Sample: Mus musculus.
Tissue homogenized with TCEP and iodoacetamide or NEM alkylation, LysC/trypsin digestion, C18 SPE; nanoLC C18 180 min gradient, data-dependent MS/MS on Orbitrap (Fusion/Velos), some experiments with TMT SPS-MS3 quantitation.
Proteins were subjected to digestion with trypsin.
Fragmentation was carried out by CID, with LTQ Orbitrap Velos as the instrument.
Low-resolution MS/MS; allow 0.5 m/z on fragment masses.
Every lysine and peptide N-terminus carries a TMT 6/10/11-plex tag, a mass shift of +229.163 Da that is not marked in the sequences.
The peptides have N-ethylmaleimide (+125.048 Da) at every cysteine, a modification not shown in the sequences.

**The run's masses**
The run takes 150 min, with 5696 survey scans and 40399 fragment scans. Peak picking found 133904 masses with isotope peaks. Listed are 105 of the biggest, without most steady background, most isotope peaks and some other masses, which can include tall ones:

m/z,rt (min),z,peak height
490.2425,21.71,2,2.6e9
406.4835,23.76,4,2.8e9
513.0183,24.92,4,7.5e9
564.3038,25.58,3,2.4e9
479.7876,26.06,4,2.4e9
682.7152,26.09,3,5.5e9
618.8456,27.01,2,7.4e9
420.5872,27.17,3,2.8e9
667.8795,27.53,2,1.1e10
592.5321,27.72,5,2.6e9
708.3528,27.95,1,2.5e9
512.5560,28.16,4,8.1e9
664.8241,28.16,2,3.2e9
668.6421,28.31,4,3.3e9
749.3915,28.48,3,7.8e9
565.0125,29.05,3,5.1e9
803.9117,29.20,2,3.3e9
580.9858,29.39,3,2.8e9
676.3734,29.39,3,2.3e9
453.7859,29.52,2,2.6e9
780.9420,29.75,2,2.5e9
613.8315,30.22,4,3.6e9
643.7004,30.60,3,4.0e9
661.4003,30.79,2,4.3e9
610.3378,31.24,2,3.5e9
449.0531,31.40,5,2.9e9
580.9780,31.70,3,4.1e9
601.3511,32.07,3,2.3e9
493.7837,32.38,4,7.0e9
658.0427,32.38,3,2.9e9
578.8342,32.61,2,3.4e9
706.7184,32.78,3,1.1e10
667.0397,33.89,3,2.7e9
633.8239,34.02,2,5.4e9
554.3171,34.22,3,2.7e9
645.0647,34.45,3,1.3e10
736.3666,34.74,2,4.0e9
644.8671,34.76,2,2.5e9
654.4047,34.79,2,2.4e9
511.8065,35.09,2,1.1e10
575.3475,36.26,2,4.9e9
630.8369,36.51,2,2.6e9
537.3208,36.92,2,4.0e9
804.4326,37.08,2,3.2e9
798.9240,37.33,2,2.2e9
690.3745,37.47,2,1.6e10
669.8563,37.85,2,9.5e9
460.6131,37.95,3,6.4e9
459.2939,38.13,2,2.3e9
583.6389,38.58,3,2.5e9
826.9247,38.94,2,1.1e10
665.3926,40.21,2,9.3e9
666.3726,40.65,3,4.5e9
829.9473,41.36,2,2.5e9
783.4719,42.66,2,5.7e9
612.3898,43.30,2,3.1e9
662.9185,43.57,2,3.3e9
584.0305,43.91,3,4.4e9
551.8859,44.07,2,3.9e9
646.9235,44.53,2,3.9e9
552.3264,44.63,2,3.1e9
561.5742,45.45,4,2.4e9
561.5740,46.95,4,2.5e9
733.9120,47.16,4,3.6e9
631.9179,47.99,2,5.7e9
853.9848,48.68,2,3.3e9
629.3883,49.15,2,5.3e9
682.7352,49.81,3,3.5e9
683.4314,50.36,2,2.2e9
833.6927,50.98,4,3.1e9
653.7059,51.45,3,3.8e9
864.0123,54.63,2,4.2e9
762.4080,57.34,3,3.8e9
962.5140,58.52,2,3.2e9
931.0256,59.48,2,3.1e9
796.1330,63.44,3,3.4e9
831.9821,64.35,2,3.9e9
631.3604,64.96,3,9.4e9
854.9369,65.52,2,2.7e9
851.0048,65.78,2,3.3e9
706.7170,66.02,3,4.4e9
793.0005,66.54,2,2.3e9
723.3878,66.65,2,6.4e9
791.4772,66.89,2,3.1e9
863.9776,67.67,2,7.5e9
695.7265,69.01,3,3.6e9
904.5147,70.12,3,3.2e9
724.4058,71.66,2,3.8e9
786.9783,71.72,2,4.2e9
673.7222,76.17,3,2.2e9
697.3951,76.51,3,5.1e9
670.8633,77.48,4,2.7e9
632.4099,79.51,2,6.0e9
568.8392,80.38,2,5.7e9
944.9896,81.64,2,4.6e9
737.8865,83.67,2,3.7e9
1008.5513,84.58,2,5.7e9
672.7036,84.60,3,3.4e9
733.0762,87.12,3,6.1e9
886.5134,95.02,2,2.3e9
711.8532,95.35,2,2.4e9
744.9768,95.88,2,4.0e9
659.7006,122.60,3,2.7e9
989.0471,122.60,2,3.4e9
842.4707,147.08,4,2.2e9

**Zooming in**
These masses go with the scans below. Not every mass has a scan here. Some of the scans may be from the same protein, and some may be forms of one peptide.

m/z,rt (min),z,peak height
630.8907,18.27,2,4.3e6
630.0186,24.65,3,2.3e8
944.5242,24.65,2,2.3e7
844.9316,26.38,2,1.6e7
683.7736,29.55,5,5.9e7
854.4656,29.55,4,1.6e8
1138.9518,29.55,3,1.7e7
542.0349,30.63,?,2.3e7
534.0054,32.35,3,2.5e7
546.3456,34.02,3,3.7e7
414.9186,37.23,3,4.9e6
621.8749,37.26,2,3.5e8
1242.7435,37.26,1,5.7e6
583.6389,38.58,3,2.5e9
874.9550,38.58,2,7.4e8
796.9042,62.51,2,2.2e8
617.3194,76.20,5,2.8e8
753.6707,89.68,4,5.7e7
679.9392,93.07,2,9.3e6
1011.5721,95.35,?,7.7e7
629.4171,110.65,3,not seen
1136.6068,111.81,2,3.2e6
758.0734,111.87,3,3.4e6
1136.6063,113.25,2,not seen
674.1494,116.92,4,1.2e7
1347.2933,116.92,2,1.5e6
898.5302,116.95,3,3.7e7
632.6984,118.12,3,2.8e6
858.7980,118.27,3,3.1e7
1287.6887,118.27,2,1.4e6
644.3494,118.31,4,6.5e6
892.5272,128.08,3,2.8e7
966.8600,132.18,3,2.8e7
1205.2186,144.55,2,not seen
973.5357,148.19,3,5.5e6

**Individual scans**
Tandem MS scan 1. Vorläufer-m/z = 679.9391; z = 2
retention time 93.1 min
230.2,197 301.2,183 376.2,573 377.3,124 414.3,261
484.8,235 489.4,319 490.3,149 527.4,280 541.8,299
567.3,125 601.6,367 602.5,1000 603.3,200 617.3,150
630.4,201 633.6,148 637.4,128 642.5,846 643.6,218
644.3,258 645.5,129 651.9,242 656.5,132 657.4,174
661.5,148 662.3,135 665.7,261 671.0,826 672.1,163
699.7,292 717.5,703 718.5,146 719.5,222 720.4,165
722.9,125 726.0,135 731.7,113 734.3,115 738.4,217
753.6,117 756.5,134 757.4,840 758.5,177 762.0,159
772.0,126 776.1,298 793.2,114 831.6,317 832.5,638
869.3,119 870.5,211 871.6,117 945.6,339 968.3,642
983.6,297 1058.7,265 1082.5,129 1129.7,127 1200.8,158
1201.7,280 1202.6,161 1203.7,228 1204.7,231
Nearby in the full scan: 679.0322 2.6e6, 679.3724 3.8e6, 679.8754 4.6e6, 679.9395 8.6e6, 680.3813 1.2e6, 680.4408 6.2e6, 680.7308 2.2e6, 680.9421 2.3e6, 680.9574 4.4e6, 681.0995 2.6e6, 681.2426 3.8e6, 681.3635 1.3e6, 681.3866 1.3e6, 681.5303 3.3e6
Matched peaks: {"y1 +K": 376.2, "y2 +L": 489.4, "y3 +L": 602.5, "y4 +D": 717.5, "y5 +D": 832.5, "y6 +L": 945.6, "y7 +I": 1058.7, "b1 +A": 301.2, "b2 +I": 414.3, "b3 +L": 527.4, "b4 +D": 642.5, "b5 +D": 757.4, "b6 +L": 870.5, "b7 +L": 983.6, "p-H2O(2+)": 671.0, "y1+i": 377.3, "y3+i": 603.3, "b4+i": 643.6, "y4+i": 718.5, "b5+i": 758.5, "b6+i": 871.6}
Best candidate: AILDDLLK (high, 99%)
From: Long-chain-fatty-acid--CoA ligase 1 (Acsl1, P41216)

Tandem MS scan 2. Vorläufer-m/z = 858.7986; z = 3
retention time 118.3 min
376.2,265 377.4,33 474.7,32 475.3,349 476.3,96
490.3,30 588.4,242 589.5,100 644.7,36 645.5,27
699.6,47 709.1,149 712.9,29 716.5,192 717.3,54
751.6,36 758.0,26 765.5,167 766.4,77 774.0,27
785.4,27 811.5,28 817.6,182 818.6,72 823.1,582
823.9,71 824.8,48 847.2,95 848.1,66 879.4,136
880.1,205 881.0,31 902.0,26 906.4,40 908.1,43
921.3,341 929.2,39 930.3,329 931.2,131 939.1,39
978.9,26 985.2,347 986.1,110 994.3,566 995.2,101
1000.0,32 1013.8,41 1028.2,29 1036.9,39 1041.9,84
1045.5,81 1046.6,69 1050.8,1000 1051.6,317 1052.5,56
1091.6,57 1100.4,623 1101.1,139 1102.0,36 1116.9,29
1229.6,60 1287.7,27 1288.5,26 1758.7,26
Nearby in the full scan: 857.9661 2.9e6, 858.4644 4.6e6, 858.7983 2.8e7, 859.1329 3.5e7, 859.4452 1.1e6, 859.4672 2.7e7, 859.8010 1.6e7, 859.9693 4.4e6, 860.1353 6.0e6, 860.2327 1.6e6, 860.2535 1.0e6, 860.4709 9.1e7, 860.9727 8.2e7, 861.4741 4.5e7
Matched peaks: {"y1 +K": 376.2, "y2 +V": 475.3, "y3 +L": 588.4, "y4 +Q": 716.5, "y5 +T": 817.6, "y7 +DL": 1045.5, "y14(2+)": 1000.0, "b9(2+)": 709.1, "b10(2+) +I": 765.5, "b11(2+) +D": 823.1, "b12(2+) +L": 879.4, "b13(2+) +T": 930.3, "b14(2+) +Q": 994.3, "b15(2+) +L": 1050.8, "b16(2+) +V": 1100.4, "b14-H2O(2+)": 985.2, "b15-H2O(2+) or b15-NH3(2+)": 1041.9, "y1+i": 377.4, "y2+i": 476.3, "y3+i": 589.5, "y4+i": 717.3, "y5+i": 818.6, "y7+i": 1046.6}
Best candidate: IPHFGYCDEIDLTQLVK (high, 99%)
From: Lipoamide acyltransferase component of branched-chain alpha-keto acid dehydrogenase complex, mitochondrial (Dbt, P53395)

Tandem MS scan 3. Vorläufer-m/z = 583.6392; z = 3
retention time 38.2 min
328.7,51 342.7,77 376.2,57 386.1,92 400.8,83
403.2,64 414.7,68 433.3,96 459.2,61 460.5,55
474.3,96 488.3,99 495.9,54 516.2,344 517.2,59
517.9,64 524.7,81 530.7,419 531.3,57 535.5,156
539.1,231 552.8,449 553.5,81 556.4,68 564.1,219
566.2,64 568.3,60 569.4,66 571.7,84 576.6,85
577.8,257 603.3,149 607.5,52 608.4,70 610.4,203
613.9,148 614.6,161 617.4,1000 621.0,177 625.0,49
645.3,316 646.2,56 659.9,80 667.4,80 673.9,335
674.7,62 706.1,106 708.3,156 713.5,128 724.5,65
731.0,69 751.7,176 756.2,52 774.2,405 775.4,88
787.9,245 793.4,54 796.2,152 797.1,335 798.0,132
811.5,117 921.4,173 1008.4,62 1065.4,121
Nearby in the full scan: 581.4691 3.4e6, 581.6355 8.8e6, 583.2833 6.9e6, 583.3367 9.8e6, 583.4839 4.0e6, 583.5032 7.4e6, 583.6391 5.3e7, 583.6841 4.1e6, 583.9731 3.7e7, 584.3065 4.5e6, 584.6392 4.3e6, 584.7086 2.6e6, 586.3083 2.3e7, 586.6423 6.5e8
Matched peaks: {"y2 +CR": 403.2, "y3 +L": 516.2, "y4 +E": 645.3, "y5 +E": 774.2, "y6 +F": 921.4, "y7 +S": 1008.4, "y8 +G": 1065.4, "b3 +RGL": 556.4, "b4(2+) +Q": 342.7, "b6(2+) +GS": 414.7, "b7(2+) +F": 488.3, "b8(2+) +E": 552.8, "b9(2+) +E": 617.4, "b10(2+) +L": 673.9, "b11(2+) +C": 787.9, "b4-NH3": 667.4, "b5-NH3": 724.5, "b6-NH3": 811.5, "b9-H2O(2+)": 608.4, "p-H2O(3+)": 577.8, "y3+i": 517.2, "y4+i": 646.2, "y5+i": 775.4}
Best candidate: RGLQGSFEELCR (high, 99%)
From: Long-chain-fatty-acid--CoA ligase 1 (Acsl1, P41216)

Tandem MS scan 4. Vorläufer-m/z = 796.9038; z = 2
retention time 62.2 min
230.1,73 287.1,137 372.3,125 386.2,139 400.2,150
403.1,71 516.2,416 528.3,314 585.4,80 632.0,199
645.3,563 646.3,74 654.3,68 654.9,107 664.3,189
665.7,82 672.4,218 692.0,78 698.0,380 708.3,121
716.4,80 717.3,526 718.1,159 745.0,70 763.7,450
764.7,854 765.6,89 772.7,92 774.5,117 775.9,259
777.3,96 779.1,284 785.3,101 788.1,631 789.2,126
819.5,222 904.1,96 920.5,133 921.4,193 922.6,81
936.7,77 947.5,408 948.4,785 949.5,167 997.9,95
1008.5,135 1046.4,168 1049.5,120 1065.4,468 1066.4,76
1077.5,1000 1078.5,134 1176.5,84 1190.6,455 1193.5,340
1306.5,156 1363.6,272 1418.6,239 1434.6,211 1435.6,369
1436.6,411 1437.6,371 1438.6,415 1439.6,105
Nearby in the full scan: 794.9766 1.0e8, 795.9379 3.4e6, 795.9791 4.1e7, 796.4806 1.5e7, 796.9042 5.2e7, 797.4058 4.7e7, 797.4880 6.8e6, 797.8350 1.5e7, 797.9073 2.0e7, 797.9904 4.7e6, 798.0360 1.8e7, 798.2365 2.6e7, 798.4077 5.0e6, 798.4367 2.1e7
Relative to scan 3, this peptide measures about 156.10 Da lighter. Recurring here: that scan's y2, y3, y4, y6, y7 and y8. Moved by the same mass: that scan's b3 to 400.2 (b2 here).
Matched peaks: {"y2 +CR": 403.1, "y3 +L": 516.2, "y4 +E": 645.3, "y6 +FE": 921.4, "y7 +S": 1008.5, "y8 +G": 1065.4, "y9 +Q": 1193.5, "y10 +L": 1306.5, "b1 +G": 287.1, "b2 +L": 400.2, "b3 +Q": 528.3, "b4 +G": 585.4, "b5 +S": 672.4, "b6 +F": 819.5, "b7 +E": 948.4, "b8 +E": 1077.5, "b9 +L": 1190.6, "b10 +C": 1418.6, "y9-NH3": 1176.5, "b5-H2O": 654.3, "a2": 372.3, "a8": 1049.5, "p-H2O(2+)": 788.1, "y4+i": 646.3, "y6+i": 922.6, "b7+i": 949.5, "y8+i": 1066.4, "b8+i": 1078.5}
Best candidate: GLQGSFEELCR (high, 99%)
From: Long-chain-fatty-acid--CoA ligase 1 (Acsl1, P41216)

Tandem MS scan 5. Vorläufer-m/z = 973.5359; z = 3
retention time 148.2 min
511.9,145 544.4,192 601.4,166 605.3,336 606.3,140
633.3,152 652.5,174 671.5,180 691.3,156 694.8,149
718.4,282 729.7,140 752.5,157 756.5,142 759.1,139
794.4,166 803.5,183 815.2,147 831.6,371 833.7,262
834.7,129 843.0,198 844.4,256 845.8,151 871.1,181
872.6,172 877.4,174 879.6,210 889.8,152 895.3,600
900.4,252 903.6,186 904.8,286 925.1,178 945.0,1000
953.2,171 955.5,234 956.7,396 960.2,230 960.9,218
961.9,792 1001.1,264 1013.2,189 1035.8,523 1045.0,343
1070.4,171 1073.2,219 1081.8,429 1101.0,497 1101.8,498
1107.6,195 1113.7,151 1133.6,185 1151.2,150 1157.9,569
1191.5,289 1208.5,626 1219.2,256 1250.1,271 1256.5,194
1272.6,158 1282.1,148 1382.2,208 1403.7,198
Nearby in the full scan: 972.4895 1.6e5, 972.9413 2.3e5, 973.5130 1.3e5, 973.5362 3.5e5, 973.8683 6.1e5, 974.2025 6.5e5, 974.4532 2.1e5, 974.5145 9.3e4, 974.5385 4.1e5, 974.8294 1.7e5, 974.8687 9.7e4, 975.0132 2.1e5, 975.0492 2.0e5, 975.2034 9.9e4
Matched peaks: {"y4": 605.3, "y5 +L": 718.4, "y6 +L": 831.6, "y15(2+)": 844.4, "b7": 903.6, "b16(2+)": 895.3, "b17(2+) +V": 945.0, "b19(2+) +SL": 1045.0, "b20(2+) +L": 1101.0, "b21(2+) +L": 1157.9, "b22(2+) +T": 1208.5, "b19-H2O(2+)": 1035.8, "y4+i": 606.3}
Best candidate: VGYTPGVLTDATAELAVSLLLTTCR (fairly high, 90%)
From: Glyoxylate reductase/hydroxypyruvate reductase (Grhpr, Q91Z53)

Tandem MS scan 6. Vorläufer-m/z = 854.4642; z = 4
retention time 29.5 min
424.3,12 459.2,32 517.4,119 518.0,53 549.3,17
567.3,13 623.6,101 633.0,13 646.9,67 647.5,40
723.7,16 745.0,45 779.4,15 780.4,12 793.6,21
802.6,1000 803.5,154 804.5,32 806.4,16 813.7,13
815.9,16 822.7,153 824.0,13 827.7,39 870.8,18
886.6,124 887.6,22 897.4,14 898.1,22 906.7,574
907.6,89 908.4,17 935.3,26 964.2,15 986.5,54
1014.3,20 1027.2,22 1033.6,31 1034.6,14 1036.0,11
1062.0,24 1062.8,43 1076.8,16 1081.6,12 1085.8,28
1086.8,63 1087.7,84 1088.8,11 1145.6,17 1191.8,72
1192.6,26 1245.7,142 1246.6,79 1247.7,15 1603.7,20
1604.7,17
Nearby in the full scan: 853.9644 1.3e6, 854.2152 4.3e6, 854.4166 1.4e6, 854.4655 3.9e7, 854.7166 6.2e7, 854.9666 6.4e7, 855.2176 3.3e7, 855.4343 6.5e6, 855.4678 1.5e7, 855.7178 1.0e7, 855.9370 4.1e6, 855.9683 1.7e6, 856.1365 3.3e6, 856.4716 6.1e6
Matched peaks: {"y5": 1033.6, "y5(2+)": 517.4, "y7 +PD": 1245.7, "y7(2+)": 623.6, "y11(2+)": 822.7, "y13(2+) +PA": 906.7, "y16(2+) +PVD": 1062.0, "y17(3+) +K": 827.7, "y21(3+)": 986.5, "b3 +GGD": 459.2, "b7": 935.3, "b8(2+) +K": 646.9, "b10(2+) +PV": 745.0, "b11(2+) +D": 802.6, "b13(2+) +PA": 886.6, "b17(2+)": 1085.8, "b19(2+) +PD": 1191.8, "b16-H2O(2+)": 1027.2, "y5+i": 1034.6, "y7+i": 1246.6}
Best candidate: GGDMSEEKPVDPAPTTVPDGENKK (high, 99%)
From: Thioredoxin-related transmembrane protein 2 (Tmx2, Q9D710)

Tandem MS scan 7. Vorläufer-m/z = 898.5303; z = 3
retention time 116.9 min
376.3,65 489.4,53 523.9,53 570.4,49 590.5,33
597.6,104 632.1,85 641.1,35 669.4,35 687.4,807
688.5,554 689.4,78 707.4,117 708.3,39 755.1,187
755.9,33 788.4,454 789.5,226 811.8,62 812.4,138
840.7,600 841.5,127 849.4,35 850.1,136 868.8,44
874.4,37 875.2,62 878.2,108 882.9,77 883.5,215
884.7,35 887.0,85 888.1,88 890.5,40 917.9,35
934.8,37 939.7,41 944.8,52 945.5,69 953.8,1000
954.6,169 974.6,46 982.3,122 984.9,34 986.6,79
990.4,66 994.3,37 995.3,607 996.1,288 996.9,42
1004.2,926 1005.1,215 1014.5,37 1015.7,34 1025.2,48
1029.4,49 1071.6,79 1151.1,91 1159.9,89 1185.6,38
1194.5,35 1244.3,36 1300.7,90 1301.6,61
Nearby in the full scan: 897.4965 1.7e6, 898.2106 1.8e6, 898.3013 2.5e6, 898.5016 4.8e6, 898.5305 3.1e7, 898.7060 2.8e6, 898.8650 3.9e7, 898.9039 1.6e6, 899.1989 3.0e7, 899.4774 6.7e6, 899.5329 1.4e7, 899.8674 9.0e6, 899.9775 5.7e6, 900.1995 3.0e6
Matched peaks: {"y1 +K": 376.3, "y2 +L": 489.4, "y3 +T": 590.5, "y4 +P": 687.4, "y5 +T": 788.4, "y7 +LL": 1014.5, "y8 +G": 1071.6, "y9 +N": 1185.6, "y10 +D": 1300.7, "y15(2+)": 945.5, "y16(2+) +P": 994.3, "b4": 570.4, "b8(2+)": 523.9, "b9(2+) +F": 597.6, "b12(2+) +SID": 755.1, "b13(2+) +N": 812.4, "b14(2+) +G": 840.7, "b16(2+) +LL": 953.8, "b17(2+) +T": 1004.2, "b20(2+) +PTL": 1159.9, "y4-H2O": 669.4, "y6-H2O": 883.5, "b10-H2O(2+)": 632.1, "b15-H2O(2+)": 888.1, "b17-H2O(2+)": 995.3, "b5 or y11(2+)": 707.4, "b20-NH3(2+) or b20-H2O(2+)": 1151.1, "y5+i": 789.5, "y6-H2O+i": 884.7, "y10+i": 1301.6}
Best candidate: GIAVHPELFSIDNGLLTPTLK (high, 99%)
From: Long-chain-fatty-acid--CoA ligase 1 (Acsl1, P41216)

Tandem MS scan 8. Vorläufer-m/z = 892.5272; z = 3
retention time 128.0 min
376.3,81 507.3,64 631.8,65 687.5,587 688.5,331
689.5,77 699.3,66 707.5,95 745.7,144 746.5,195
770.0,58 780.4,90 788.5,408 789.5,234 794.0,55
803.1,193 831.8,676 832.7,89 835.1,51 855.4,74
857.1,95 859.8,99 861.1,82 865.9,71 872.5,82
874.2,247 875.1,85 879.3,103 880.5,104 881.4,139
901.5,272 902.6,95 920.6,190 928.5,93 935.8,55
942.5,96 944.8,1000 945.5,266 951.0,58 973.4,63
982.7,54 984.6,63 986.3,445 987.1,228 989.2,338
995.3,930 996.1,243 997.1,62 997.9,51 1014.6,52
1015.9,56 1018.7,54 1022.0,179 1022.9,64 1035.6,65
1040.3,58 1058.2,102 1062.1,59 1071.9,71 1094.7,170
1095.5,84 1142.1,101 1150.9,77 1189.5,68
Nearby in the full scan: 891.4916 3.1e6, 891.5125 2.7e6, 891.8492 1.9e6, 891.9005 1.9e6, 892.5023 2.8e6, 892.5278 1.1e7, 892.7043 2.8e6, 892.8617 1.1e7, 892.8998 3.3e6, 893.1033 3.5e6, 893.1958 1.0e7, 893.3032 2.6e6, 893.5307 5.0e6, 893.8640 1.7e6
Matched peaks: nothing assigned
Best candidate: not identified

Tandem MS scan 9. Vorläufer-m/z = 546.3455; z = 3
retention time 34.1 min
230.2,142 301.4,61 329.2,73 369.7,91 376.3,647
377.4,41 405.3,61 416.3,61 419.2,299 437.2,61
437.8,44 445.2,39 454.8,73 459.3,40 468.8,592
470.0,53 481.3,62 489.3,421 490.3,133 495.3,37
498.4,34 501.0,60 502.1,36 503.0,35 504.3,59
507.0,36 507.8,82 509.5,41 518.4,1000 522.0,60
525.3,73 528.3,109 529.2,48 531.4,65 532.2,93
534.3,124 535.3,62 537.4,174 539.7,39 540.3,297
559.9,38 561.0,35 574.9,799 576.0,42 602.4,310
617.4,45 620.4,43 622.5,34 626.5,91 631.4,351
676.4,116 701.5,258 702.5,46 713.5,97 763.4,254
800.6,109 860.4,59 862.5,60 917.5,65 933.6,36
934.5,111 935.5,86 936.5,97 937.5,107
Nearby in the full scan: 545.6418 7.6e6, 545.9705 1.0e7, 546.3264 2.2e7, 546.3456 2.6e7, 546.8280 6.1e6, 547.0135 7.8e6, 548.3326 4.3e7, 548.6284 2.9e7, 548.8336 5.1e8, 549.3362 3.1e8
Matched peaks: {"y1 +K": 376.3, "y2 +L": 489.3, "y3 +L": 602.4, "y4 +V": 701.5, "y5 +V": 800.6, "b3 +AGH": 495.3, "b5(2+) +DQ": 369.7, "b6(2+) +V": 419.2, "b7 +V": 936.5, "b7(2+)": 468.8, "b8(2+) +V": 518.4, "b9(2+) +L": 574.9, "b10(2+) +L": 631.4, "p-H2O(3+)": 540.3, "y1+i": 377.4, "y2+i": 490.3, "y4+i": 702.5}
Best candidate: AGHDQVVVLLK (high, 99%)
From: Cytochrome b-245 chaperone 1 (Cybc1, Q3TYS2)

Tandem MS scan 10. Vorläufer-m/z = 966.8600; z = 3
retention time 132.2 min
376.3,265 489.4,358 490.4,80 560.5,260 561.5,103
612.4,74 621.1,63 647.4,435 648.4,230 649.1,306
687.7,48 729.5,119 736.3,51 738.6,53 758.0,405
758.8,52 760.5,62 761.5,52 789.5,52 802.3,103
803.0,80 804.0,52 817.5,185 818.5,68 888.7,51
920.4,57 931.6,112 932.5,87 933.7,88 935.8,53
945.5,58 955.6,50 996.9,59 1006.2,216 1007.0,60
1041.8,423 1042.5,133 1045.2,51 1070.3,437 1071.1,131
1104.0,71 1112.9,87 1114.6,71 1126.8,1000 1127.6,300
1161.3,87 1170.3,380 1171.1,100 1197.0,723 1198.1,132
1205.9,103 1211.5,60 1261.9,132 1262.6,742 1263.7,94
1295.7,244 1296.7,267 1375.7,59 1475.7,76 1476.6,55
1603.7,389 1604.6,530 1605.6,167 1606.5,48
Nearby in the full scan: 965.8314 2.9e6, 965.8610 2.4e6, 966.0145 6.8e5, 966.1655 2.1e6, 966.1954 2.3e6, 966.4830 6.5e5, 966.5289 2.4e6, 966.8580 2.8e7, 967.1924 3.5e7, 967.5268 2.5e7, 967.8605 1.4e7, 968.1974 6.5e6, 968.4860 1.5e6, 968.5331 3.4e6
Matched peaks: {"y1 +K": 376.3, "y2 +L": 489.4, "y3 +A": 560.5, "y4 +S": 647.4, "y5 +I": 760.5, "y6 +G": 817.5, "y7 +A": 888.7, "y10 +PYF": 1295.7, "b4": 612.4, "b9": 1211.5, "b11 +YT": 1475.7, "b11(2+)": 738.6, "b13 +GA": 1603.7, "b13(2+)": 802.3, "b16(2+) +PYF": 1006.2, "b17(2+) +A": 1041.8, "b18(2+) +G": 1070.3, "b19(2+) +I": 1126.8, "b20(2+) +S": 1170.3, "b21(2+) +A": 1205.9, "b22(2+) +L": 1262.6, "b11-H2O(2+)": 729.5, "b12-H2O(2+)": 758.0, "b16-H2O(2+)": 996.9, "b20-H2O(2+)": 1161.3, "y2+i": 490.4, "y3+i": 561.5, "y4+i": 648.4, "y6+i": 818.5, "b11+i": 1476.6}
Best candidate: IGIVGGCQEYTGAPYFAGISALK (high, 99%)
From: ATP-dependent (S)-NAD(P)H-hydrate dehydratase (Naxd, Q9CZ42)

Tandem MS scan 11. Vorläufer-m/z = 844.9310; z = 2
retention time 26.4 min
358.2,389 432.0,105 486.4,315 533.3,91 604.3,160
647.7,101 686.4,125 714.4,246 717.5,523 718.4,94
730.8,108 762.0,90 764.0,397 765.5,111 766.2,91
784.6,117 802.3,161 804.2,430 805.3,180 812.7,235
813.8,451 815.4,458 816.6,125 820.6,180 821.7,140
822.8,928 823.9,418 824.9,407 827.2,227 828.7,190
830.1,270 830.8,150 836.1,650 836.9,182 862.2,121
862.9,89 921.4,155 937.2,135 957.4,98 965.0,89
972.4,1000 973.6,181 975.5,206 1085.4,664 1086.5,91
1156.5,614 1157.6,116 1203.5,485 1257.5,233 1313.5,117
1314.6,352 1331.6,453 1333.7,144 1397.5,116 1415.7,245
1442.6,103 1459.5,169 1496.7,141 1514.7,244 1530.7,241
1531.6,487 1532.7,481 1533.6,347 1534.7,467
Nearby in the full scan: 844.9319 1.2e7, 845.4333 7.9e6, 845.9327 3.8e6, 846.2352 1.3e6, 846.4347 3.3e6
Matched peaks: {"y5": 533.3, "y6 +A": 604.3, "y7 +L": 717.5, "y9 +EE": 975.5, "y10 +C": 1203.5, "y11 +Q": 1331.6, "b1 +Q": 358.2, "b2 +Q": 486.4, "b3 +C": 714.4, "b5 +EE": 972.4, "b6 +L": 1085.4, "b7 +A": 1156.5, "b8 +T": 1257.5, "b9 +G": 1314.6, "b10 +T": 1415.7, "b11 +V": 1514.7, "b10-H2O": 1397.5, "b11-H2O": 1496.7, "a3": 686.4, "p-H2O(2+)": 836.1, "y7+i": 718.4, "b6+i": 1086.5, "b7+i": 1157.6}
Best candidate: QQCEELATGTVR (high, 99%)
From: Sorting nexin-4 (Snx4, Q91YJ2)

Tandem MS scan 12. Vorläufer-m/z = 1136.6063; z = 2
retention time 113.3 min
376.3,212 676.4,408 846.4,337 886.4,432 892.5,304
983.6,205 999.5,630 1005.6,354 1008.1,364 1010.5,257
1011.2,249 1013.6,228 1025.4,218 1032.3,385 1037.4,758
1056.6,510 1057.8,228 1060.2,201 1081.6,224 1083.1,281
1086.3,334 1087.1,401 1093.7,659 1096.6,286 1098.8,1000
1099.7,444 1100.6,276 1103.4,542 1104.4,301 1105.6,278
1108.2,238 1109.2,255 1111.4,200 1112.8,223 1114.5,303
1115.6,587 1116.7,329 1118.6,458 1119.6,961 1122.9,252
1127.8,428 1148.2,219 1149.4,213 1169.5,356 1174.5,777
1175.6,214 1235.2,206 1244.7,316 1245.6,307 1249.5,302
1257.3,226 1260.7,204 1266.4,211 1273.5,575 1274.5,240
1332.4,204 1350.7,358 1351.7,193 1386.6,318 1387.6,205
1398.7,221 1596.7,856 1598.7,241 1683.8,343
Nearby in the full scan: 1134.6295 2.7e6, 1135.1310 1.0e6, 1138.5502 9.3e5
Matched peaks: {"y7": 846.4, "y8 +W": 1032.3, "y9 +A": 1103.4, "y10 +A": 1174.5, "y11 +V": 1273.5, "y12 +L": 1386.6, "y14 +PL": 1596.7, "y15 +S": 1683.8, "b5": 676.4, "b7 +PL": 886.4, "b8 +L": 999.5, "b10 +VA": 1169.5, "a12": 1398.7, "p-H2O(2+)": 1127.8, "y9+i": 1104.4, "y10+i": 1175.6, "y11+i": 1274.5, "y12+i": 1387.6}
Best candidate: TNGSSPLLVAAWGACTLTR (fairly high, 90%)
From: ATP-dependent (S)-NAD(P)H-hydrate dehydratase (Naxd, Q9CZ42)

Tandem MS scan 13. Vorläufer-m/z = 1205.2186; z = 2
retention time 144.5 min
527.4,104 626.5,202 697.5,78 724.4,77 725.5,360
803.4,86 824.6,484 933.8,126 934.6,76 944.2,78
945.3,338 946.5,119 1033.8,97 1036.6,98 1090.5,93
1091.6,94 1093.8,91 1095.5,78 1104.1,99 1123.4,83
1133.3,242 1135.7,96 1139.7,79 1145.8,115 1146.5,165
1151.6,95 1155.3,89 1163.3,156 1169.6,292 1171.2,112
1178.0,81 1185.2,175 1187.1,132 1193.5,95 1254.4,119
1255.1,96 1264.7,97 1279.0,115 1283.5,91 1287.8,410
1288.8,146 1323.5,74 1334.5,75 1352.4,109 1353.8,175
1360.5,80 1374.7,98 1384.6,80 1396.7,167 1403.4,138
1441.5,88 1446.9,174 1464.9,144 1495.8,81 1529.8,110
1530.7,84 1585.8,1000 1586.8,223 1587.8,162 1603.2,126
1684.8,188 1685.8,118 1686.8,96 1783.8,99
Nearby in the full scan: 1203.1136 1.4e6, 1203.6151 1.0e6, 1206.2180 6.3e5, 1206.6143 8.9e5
Matched peaks: {"y6": 945.3, "y12": 1585.8, "y13 +V": 1684.8, "b3 +LIA": 527.4, "b4 +V": 626.5, "b5 +V": 725.5, "b6 +V": 824.6, "b8 +PD": 1036.6, "b9 +V": 1135.7, "b10 +E": 1264.7, "b12 +SL": 1464.9, "b12-H2O": 1446.9, "a5": 697.5, "y6+i": 946.5, "y12+i": 1586.8, "y13+i": 1685.8}
Best candidate: LIAVVVPDVESLPSWAQK (high, 99%)
From: Long-chain-fatty-acid--CoA ligase 1 (Acsl1, P41216)

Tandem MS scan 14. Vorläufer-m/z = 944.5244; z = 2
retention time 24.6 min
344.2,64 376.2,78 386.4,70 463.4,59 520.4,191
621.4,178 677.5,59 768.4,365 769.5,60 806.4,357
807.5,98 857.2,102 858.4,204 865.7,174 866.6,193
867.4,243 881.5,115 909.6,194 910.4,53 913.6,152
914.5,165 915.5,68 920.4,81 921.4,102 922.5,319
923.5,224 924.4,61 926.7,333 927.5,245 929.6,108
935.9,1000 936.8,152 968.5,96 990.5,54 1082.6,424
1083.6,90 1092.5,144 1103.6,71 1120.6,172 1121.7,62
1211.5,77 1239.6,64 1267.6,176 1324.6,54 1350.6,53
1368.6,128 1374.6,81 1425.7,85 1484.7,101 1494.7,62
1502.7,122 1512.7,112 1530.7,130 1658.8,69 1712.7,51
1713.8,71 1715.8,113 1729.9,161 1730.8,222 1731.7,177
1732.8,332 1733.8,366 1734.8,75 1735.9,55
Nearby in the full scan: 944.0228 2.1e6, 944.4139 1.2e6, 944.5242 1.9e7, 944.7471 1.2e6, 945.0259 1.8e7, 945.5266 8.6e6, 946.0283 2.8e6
Matched peaks: {"y1 +K": 376.2, "y2 +S": 463.4, "y3 +G": 520.4, "y4 +T": 621.4, "y5 +F": 768.4, "y6 +I": 881.5, "y7 +S": 968.5, "y8 +N": 1082.6, "y10 +YE": 1374.6, "y11 +Q": 1502.7, "b1 +R": 386.4, "b3 +QY": 677.5, "b4 +E": 806.4, "b5 +N": 920.4, "b7 +SI": 1120.6, "b8 +F": 1267.6, "b9 +T": 1368.6, "b10 +G": 1425.7, "b11 +S": 1512.7, "b6-NH3": 990.5, "b7-NH3": 1103.6, "b9-H2O": 1350.6, "b11-H2O": 1494.7, "a8": 1239.6, "y11-H2O or a11": 1484.7, "p-H2O(2+)": 935.9, "y5+i": 769.5, "b4+i": 807.5, "y8+i": 1083.6, "b7+i": 1121.7}
Best candidate: RQYENSIFTGSK (high, 99%)
From: Large ribosomal subunit protein mL65 (Mrps30, Q9D0G0)

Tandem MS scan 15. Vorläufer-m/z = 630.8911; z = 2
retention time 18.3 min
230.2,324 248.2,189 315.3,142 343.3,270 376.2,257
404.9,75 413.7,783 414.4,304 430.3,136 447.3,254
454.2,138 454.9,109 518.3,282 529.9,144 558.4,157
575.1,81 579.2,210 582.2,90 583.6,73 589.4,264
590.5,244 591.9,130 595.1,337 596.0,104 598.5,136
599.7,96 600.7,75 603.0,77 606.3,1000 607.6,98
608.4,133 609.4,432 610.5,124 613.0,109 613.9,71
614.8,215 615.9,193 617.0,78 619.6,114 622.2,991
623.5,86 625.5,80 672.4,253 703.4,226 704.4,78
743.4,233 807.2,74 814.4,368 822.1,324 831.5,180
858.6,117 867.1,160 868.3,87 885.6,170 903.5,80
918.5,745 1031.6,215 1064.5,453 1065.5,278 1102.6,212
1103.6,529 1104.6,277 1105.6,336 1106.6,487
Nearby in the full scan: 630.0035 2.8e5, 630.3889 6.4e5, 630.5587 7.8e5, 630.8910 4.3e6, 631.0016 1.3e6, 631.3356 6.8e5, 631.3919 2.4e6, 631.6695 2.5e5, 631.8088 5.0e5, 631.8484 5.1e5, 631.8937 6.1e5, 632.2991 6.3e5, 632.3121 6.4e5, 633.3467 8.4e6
Matched peaks: {"y1 +K": 376.2, "y2 +A": 447.3, "y3 +A": 518.3, "y4 +A": 589.4, "y5 +N": 703.4, "y6 +Q": 831.5, "y7 +S": 918.5, "b1 +L": 343.3, "b2 +S": 430.3, "b3 +Q": 558.4, "b4 +N": 672.4, "b5 +A": 743.4, "b6 +A": 814.4, "b7 +A": 885.6, "a1": 315.3, "p-H2O(2+)": 622.2, "y5+i": 704.4}
Best candidate: LSQNAAAK (high, 99%)
From: Large ribosomal subunit protein mL65 (Mrps30, Q9D0G0)

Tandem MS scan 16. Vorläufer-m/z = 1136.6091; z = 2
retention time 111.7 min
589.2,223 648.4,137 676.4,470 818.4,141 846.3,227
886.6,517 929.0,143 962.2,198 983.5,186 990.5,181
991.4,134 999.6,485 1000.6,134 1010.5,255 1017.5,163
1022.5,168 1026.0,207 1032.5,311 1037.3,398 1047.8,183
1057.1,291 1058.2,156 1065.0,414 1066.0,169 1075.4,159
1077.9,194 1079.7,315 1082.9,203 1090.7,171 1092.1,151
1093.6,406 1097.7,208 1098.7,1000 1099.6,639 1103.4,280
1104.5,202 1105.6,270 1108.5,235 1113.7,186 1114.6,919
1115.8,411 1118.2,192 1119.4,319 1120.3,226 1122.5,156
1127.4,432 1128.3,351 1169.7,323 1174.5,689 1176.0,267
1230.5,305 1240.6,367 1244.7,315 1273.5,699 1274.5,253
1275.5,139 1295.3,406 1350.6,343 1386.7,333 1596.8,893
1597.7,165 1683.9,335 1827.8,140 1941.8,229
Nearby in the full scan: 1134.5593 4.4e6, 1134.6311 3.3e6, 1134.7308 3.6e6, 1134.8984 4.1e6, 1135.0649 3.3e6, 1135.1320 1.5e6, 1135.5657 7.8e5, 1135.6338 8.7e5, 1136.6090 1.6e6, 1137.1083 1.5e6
Same precursor as scan 12, but 2 min earlier. Shared peaks include scan 12's y7, y8, y9, y10, y11, y12, y14 and y15.
Matched peaks: {"y7": 846.3, "y8 +W": 1032.5, "y9 +A": 1103.4, "y10 +A": 1174.5, "y11 +V": 1273.5, "y12 +L": 1386.7, "y14 +PL": 1596.8, "y15 +S": 1683.9, "y17 +GS": 1827.8, "b4": 589.2, "b5 +S": 676.4, "b8 +PLL": 999.6, "b9 +V": 1098.7, "b10 +A": 1169.7, "a5": 648.4, "p-H2O(2+)": 1127.4, "b8+i": 1000.6, "b9+i": 1099.6, "y9+i": 1104.5, "y11+i": 1274.5, "y14+i": 1597.7}
Best candidate: TNGSSPLLVAAWGACTLTR (high, 99%)
From: ATP-dependent (S)-NAD(P)H-hydrate dehydratase (Naxd, Q9CZ42)

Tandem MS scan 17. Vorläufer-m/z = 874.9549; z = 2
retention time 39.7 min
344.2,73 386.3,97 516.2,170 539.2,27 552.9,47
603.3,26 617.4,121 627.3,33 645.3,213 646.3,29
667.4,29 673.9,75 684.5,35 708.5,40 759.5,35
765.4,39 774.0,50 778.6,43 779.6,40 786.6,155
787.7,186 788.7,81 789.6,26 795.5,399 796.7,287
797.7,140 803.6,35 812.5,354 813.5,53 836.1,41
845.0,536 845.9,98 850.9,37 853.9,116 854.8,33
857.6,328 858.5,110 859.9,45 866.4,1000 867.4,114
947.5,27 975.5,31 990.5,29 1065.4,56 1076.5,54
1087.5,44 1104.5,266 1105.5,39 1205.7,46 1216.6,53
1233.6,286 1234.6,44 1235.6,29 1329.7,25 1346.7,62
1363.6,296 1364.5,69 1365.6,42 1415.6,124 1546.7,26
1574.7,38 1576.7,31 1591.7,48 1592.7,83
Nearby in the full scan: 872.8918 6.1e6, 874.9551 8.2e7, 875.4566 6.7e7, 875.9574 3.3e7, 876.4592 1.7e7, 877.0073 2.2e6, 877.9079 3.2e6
Same neutral mass as scan 3, in a different charge state, but 2 min later. The peaks in common include that scan's b9(2+), y3, y4 and y8.
Matched peaks: {"y3 +LCR": 516.2, "y4 +E": 645.3, "y8": 1065.4, "y11 +GLQ": 1363.6, "b1 +R": 386.3, "b4 +GLQ": 684.5, "b7 +GSF": 975.5, "b8 +E": 1104.5, "b9 +E": 1233.6, "b9(2+)": 617.4, "b10 +L": 1346.7, "b11 +C": 1574.7, "y4-H2O": 627.3, "y7-H2O": 990.5, "b3-NH3": 539.2, "b4-NH3": 667.4, "b8-NH3": 1087.5, "b9-NH3": 1216.6, "b10-NH3": 1329.7, "a7": 947.5, "a8": 1076.5, "a9": 1205.7, "a11": 1546.7, "p-H2O(2+)": 866.4, "y4+i": 646.3, "b8+i": 1105.5, "b9+i": 1234.6, "y11+i": 1364.5}
Best candidate: RGLQGSFEELCR (high, 99%)
From: Long-chain-fatty-acid--CoA ligase 1 (Acsl1, P41216)

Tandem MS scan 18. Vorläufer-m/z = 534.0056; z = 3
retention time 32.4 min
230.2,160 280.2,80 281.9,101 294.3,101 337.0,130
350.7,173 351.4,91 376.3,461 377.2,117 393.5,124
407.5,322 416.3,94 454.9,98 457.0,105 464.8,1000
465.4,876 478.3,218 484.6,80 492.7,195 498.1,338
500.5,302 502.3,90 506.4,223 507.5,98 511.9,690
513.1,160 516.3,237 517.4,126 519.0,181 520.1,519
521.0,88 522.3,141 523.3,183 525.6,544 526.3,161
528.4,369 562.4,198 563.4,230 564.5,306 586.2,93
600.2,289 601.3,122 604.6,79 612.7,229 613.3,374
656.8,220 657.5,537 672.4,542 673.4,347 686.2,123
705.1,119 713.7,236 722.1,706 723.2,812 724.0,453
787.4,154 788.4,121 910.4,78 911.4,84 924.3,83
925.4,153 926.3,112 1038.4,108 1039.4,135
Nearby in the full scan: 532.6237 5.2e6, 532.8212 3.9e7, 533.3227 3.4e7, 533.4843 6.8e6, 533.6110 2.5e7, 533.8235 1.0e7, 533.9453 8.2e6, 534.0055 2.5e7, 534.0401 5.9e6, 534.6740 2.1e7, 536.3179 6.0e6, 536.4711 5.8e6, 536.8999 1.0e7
Matched peaks: {"y7": 672.4, "y7(2+)": 337.0, "y8 +D": 787.4, "b1(2+) +K": 294.3, "b2(2+) +L": 350.7, "b3(2+) +L": 407.5, "b4(2+) +D": 464.8, "b5(2+) +A": 500.5, "b7(2+) +AG": 564.5, "b8(2+) +A": 600.2, "b9(2+) +N": 656.8, "b10(2+) +L": 713.7, "b4-H2O": 910.4, "p-H2O(3+)": 528.4}
Best candidate: KLLDAAGANLR (high, 99%)
From: Glyoxylate reductase/hydroxypyruvate reductase (Grhpr, Q91Z53)

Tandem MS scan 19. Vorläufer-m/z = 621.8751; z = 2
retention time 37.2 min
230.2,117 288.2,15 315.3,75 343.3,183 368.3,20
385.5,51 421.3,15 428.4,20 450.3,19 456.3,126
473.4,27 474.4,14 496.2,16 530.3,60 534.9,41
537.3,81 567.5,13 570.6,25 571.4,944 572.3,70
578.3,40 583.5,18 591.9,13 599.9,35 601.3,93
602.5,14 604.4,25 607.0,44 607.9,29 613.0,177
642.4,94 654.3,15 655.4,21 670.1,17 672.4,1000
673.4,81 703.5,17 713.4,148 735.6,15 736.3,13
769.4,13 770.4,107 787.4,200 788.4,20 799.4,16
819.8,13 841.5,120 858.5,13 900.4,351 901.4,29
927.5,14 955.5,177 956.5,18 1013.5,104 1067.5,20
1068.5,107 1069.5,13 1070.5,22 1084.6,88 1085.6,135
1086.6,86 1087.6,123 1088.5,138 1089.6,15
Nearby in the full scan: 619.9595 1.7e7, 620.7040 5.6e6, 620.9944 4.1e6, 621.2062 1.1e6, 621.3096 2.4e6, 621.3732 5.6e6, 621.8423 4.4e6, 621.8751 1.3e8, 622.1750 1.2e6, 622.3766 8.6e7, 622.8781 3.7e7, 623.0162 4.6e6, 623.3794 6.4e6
Matched peaks: {"y4": 473.4, "y5 +G": 530.3, "y6 +A": 601.3, "y7 +A": 672.4, "y8 +D": 787.4, "y9 +L": 900.4, "b1 +L": 343.3, "b2 +L": 456.3, "b3 +D": 571.4, "b4 +A": 642.4, "b5 +A": 713.4, "b6 +G": 770.4, "b7 +A": 841.5, "b8 +N": 955.5, "b9 +L": 1068.5, "y7-NH3": 655.4, "a1": 315.3, "p-H2O(2+)": 613.0, "b3+i": 572.3, "y6+i": 602.5, "y7+i": 673.4, "y8+i": 788.4, "y9+i": 901.4, "b8+i": 956.5, "b9+i": 1069.5}
Best candidate: LLDAAGANLR (high, 99%)
From: Glyoxylate reductase/hydroxypyruvate reductase (Grhpr, Q91Z53)

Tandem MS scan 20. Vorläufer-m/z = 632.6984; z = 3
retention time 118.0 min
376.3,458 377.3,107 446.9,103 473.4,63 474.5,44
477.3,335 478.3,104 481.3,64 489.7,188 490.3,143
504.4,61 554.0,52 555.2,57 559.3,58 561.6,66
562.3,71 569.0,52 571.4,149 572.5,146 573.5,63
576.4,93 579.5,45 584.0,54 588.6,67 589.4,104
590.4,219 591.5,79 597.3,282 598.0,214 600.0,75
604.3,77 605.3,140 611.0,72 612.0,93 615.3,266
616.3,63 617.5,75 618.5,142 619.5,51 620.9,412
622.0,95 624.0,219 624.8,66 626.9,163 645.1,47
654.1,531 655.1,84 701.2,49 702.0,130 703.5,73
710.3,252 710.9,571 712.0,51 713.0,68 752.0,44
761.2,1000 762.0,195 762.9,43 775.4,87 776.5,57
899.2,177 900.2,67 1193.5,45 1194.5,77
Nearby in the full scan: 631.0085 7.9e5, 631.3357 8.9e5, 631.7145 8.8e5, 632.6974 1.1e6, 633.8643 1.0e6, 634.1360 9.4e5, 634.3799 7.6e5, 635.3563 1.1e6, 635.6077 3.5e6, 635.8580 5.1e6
Matched peaks: {"y1 +K": 376.3, "y2 +T": 477.3, "y3 +L": 590.4, "y4 +L": 703.5, "b6(2+)": 446.9, "b7(2+) +D": 504.4, "b9 +DA": 1193.5, "b9(2+)": 597.3, "b10(2+) +L": 654.1, "b11(2+) +L": 710.3, "b12(2+) +T": 761.2, "p-H2O(3+)": 626.9, "y1+i": 377.3, "y2+i": 478.3, "y3+i": 591.5}
Best candidate: SFLSDIDDALLTK (fairly high, 90%)
From: Arf-GAP with Rho-GAP domain, ANK repeat and PH domain-containing protein 2 (Arap2, Q8BZ05)

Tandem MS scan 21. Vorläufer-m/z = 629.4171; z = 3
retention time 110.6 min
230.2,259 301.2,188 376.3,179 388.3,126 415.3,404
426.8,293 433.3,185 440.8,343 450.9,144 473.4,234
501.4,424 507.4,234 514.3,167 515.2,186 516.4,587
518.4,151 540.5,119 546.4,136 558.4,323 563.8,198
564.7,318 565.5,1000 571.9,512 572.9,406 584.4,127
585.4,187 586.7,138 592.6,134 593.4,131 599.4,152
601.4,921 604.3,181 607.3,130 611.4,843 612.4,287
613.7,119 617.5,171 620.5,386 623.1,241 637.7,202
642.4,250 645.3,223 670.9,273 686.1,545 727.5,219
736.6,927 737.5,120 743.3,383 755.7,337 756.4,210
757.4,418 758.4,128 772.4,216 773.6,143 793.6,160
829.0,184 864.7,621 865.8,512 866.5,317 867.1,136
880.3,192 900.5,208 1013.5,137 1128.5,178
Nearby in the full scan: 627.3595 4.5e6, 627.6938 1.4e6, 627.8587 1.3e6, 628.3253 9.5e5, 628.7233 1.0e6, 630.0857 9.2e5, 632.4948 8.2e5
Relative to scan 1, the neutral mass is about 527.37 Da heavier. The peaks in common include scan 1's b1, b4, b5 and y1.
Matched peaks: {"y1 +K": 376.3, "y2 +G": 433.3, "y3 +L": 546.4, "y6(2+) +LLK": 565.5, "y7(2+) +D": 623.1, "y10(2+) +ILD": 793.6, "b1 +A": 301.2, "b4 +ILD": 642.4, "b5 +D": 757.4, "b8(2+) +LLK": 670.9, "b9(2+) +L": 727.5, "b10(2+) +G": 756.4, "y2-H2O": 415.3, "b6-H2O(2+)": 426.8, "b5+i": 758.4}
Best candidate: AILDDLLKLGK (high, 99%)
From: Long-chain-fatty-acid--CoA ligase 1 (Acsl1, P41216)

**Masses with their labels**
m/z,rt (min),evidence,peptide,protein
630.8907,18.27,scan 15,LSQNAAAK,Mrps30
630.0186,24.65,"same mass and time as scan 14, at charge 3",RQYENSIFTGSK,Mrps30
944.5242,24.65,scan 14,RQYENSIFTGSK,Mrps30
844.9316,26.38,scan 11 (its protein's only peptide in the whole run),QQCEELATGTVR,Snx4 (rests on one peptide)
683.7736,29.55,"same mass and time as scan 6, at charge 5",GGDMSEEKPVDPAPTTVPDGENKK,Tmx2
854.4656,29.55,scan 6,GGDMSEEKPVDPAPTTVPDGENKK,Tmx2
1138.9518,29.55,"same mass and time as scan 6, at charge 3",GGDMSEEKPVDPAPTTVPDGENKK,Tmx2
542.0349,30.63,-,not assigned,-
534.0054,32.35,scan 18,KLLDAAGANLR,Grhpr
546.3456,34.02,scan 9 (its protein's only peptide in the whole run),AGHDQVVVLLK,Cybc1 (rests on one peptide)
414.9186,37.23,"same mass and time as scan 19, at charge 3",LLDAAGANLR,Grhpr
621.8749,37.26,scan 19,LLDAAGANLR,Grhpr
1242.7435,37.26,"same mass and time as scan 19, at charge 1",LLDAAGANLR,Grhpr
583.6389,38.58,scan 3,RGLQGSFEELCR,Acsl1
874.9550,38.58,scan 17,RGLQGSFEELCR,Acsl1
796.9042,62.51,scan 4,GLQGSFEELCR,Acsl1
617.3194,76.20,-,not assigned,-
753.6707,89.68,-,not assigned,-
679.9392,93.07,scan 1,AILDDLLK,Acsl1
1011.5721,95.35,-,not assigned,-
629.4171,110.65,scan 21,AILDDLLKLGK,Acsl1
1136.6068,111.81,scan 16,TNGSSPLLVAAWGACTLTR,Naxd
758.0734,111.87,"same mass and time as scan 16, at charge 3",TNGSSPLLVAAWGACTLTR,Naxd
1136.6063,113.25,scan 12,TNGSSPLLVAAWGACTLTR,Naxd
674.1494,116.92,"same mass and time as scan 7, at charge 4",GIAVHPELFSIDNGLLTPTLK,Acsl1
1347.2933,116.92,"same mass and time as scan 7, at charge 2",GIAVHPELFSIDNGLLTPTLK,Acsl1
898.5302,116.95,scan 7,GIAVHPELFSIDNGLLTPTLK,Acsl1
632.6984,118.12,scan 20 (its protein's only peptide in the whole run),SFLSDIDDALLTK,Arap2 (rests on one peptide)
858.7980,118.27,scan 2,IPHFGYCDEIDLTQLVK,Dbt
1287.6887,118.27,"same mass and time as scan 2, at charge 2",IPHFGYCDEIDLTQLVK,Dbt
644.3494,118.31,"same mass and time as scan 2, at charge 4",IPHFGYCDEIDLTQLVK,Dbt
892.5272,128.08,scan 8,not assigned,-
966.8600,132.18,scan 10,IGIVGGCQEYTGAPYFAGISALK,Naxd
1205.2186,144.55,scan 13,LIAVVVPDVESLPSWAQK,Acsl1
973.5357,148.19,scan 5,VGYTPGVLTDATAELAVSLLLTTCR,Grhpr

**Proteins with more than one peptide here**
- Scans 1, 3, 4, 7, 13, 17 and 21: 6 peptides of Long-chain-fatty-acid--CoA ligase 1 (Acsl1, P41216). These scans cover residues 598-627, 634-644 and 656-676 of its 699 residues.
- Scans 5, 18 and 19: 3 peptides of Glyoxylate reductase/hydroxypyruvate reductase (Grhpr, Q91Z53). These scans cover residues 66-76 and 100-124 of its 328 residues.
- Scans 10, 12 and 16: 2 peptides of ATP-dependent (S)-NAD(P)H-hydrate dehydratase (Naxd, Q9CZ42). These scans cover residues 72-94 and 292-310 of its 343 residues.
- Scans 14 and 15: 2 peptides of Large ribosomal subunit protein mL65 (Mrps30, Q9D0G0). These scans cover residues 16-23 and 270-281 of its 442 residues.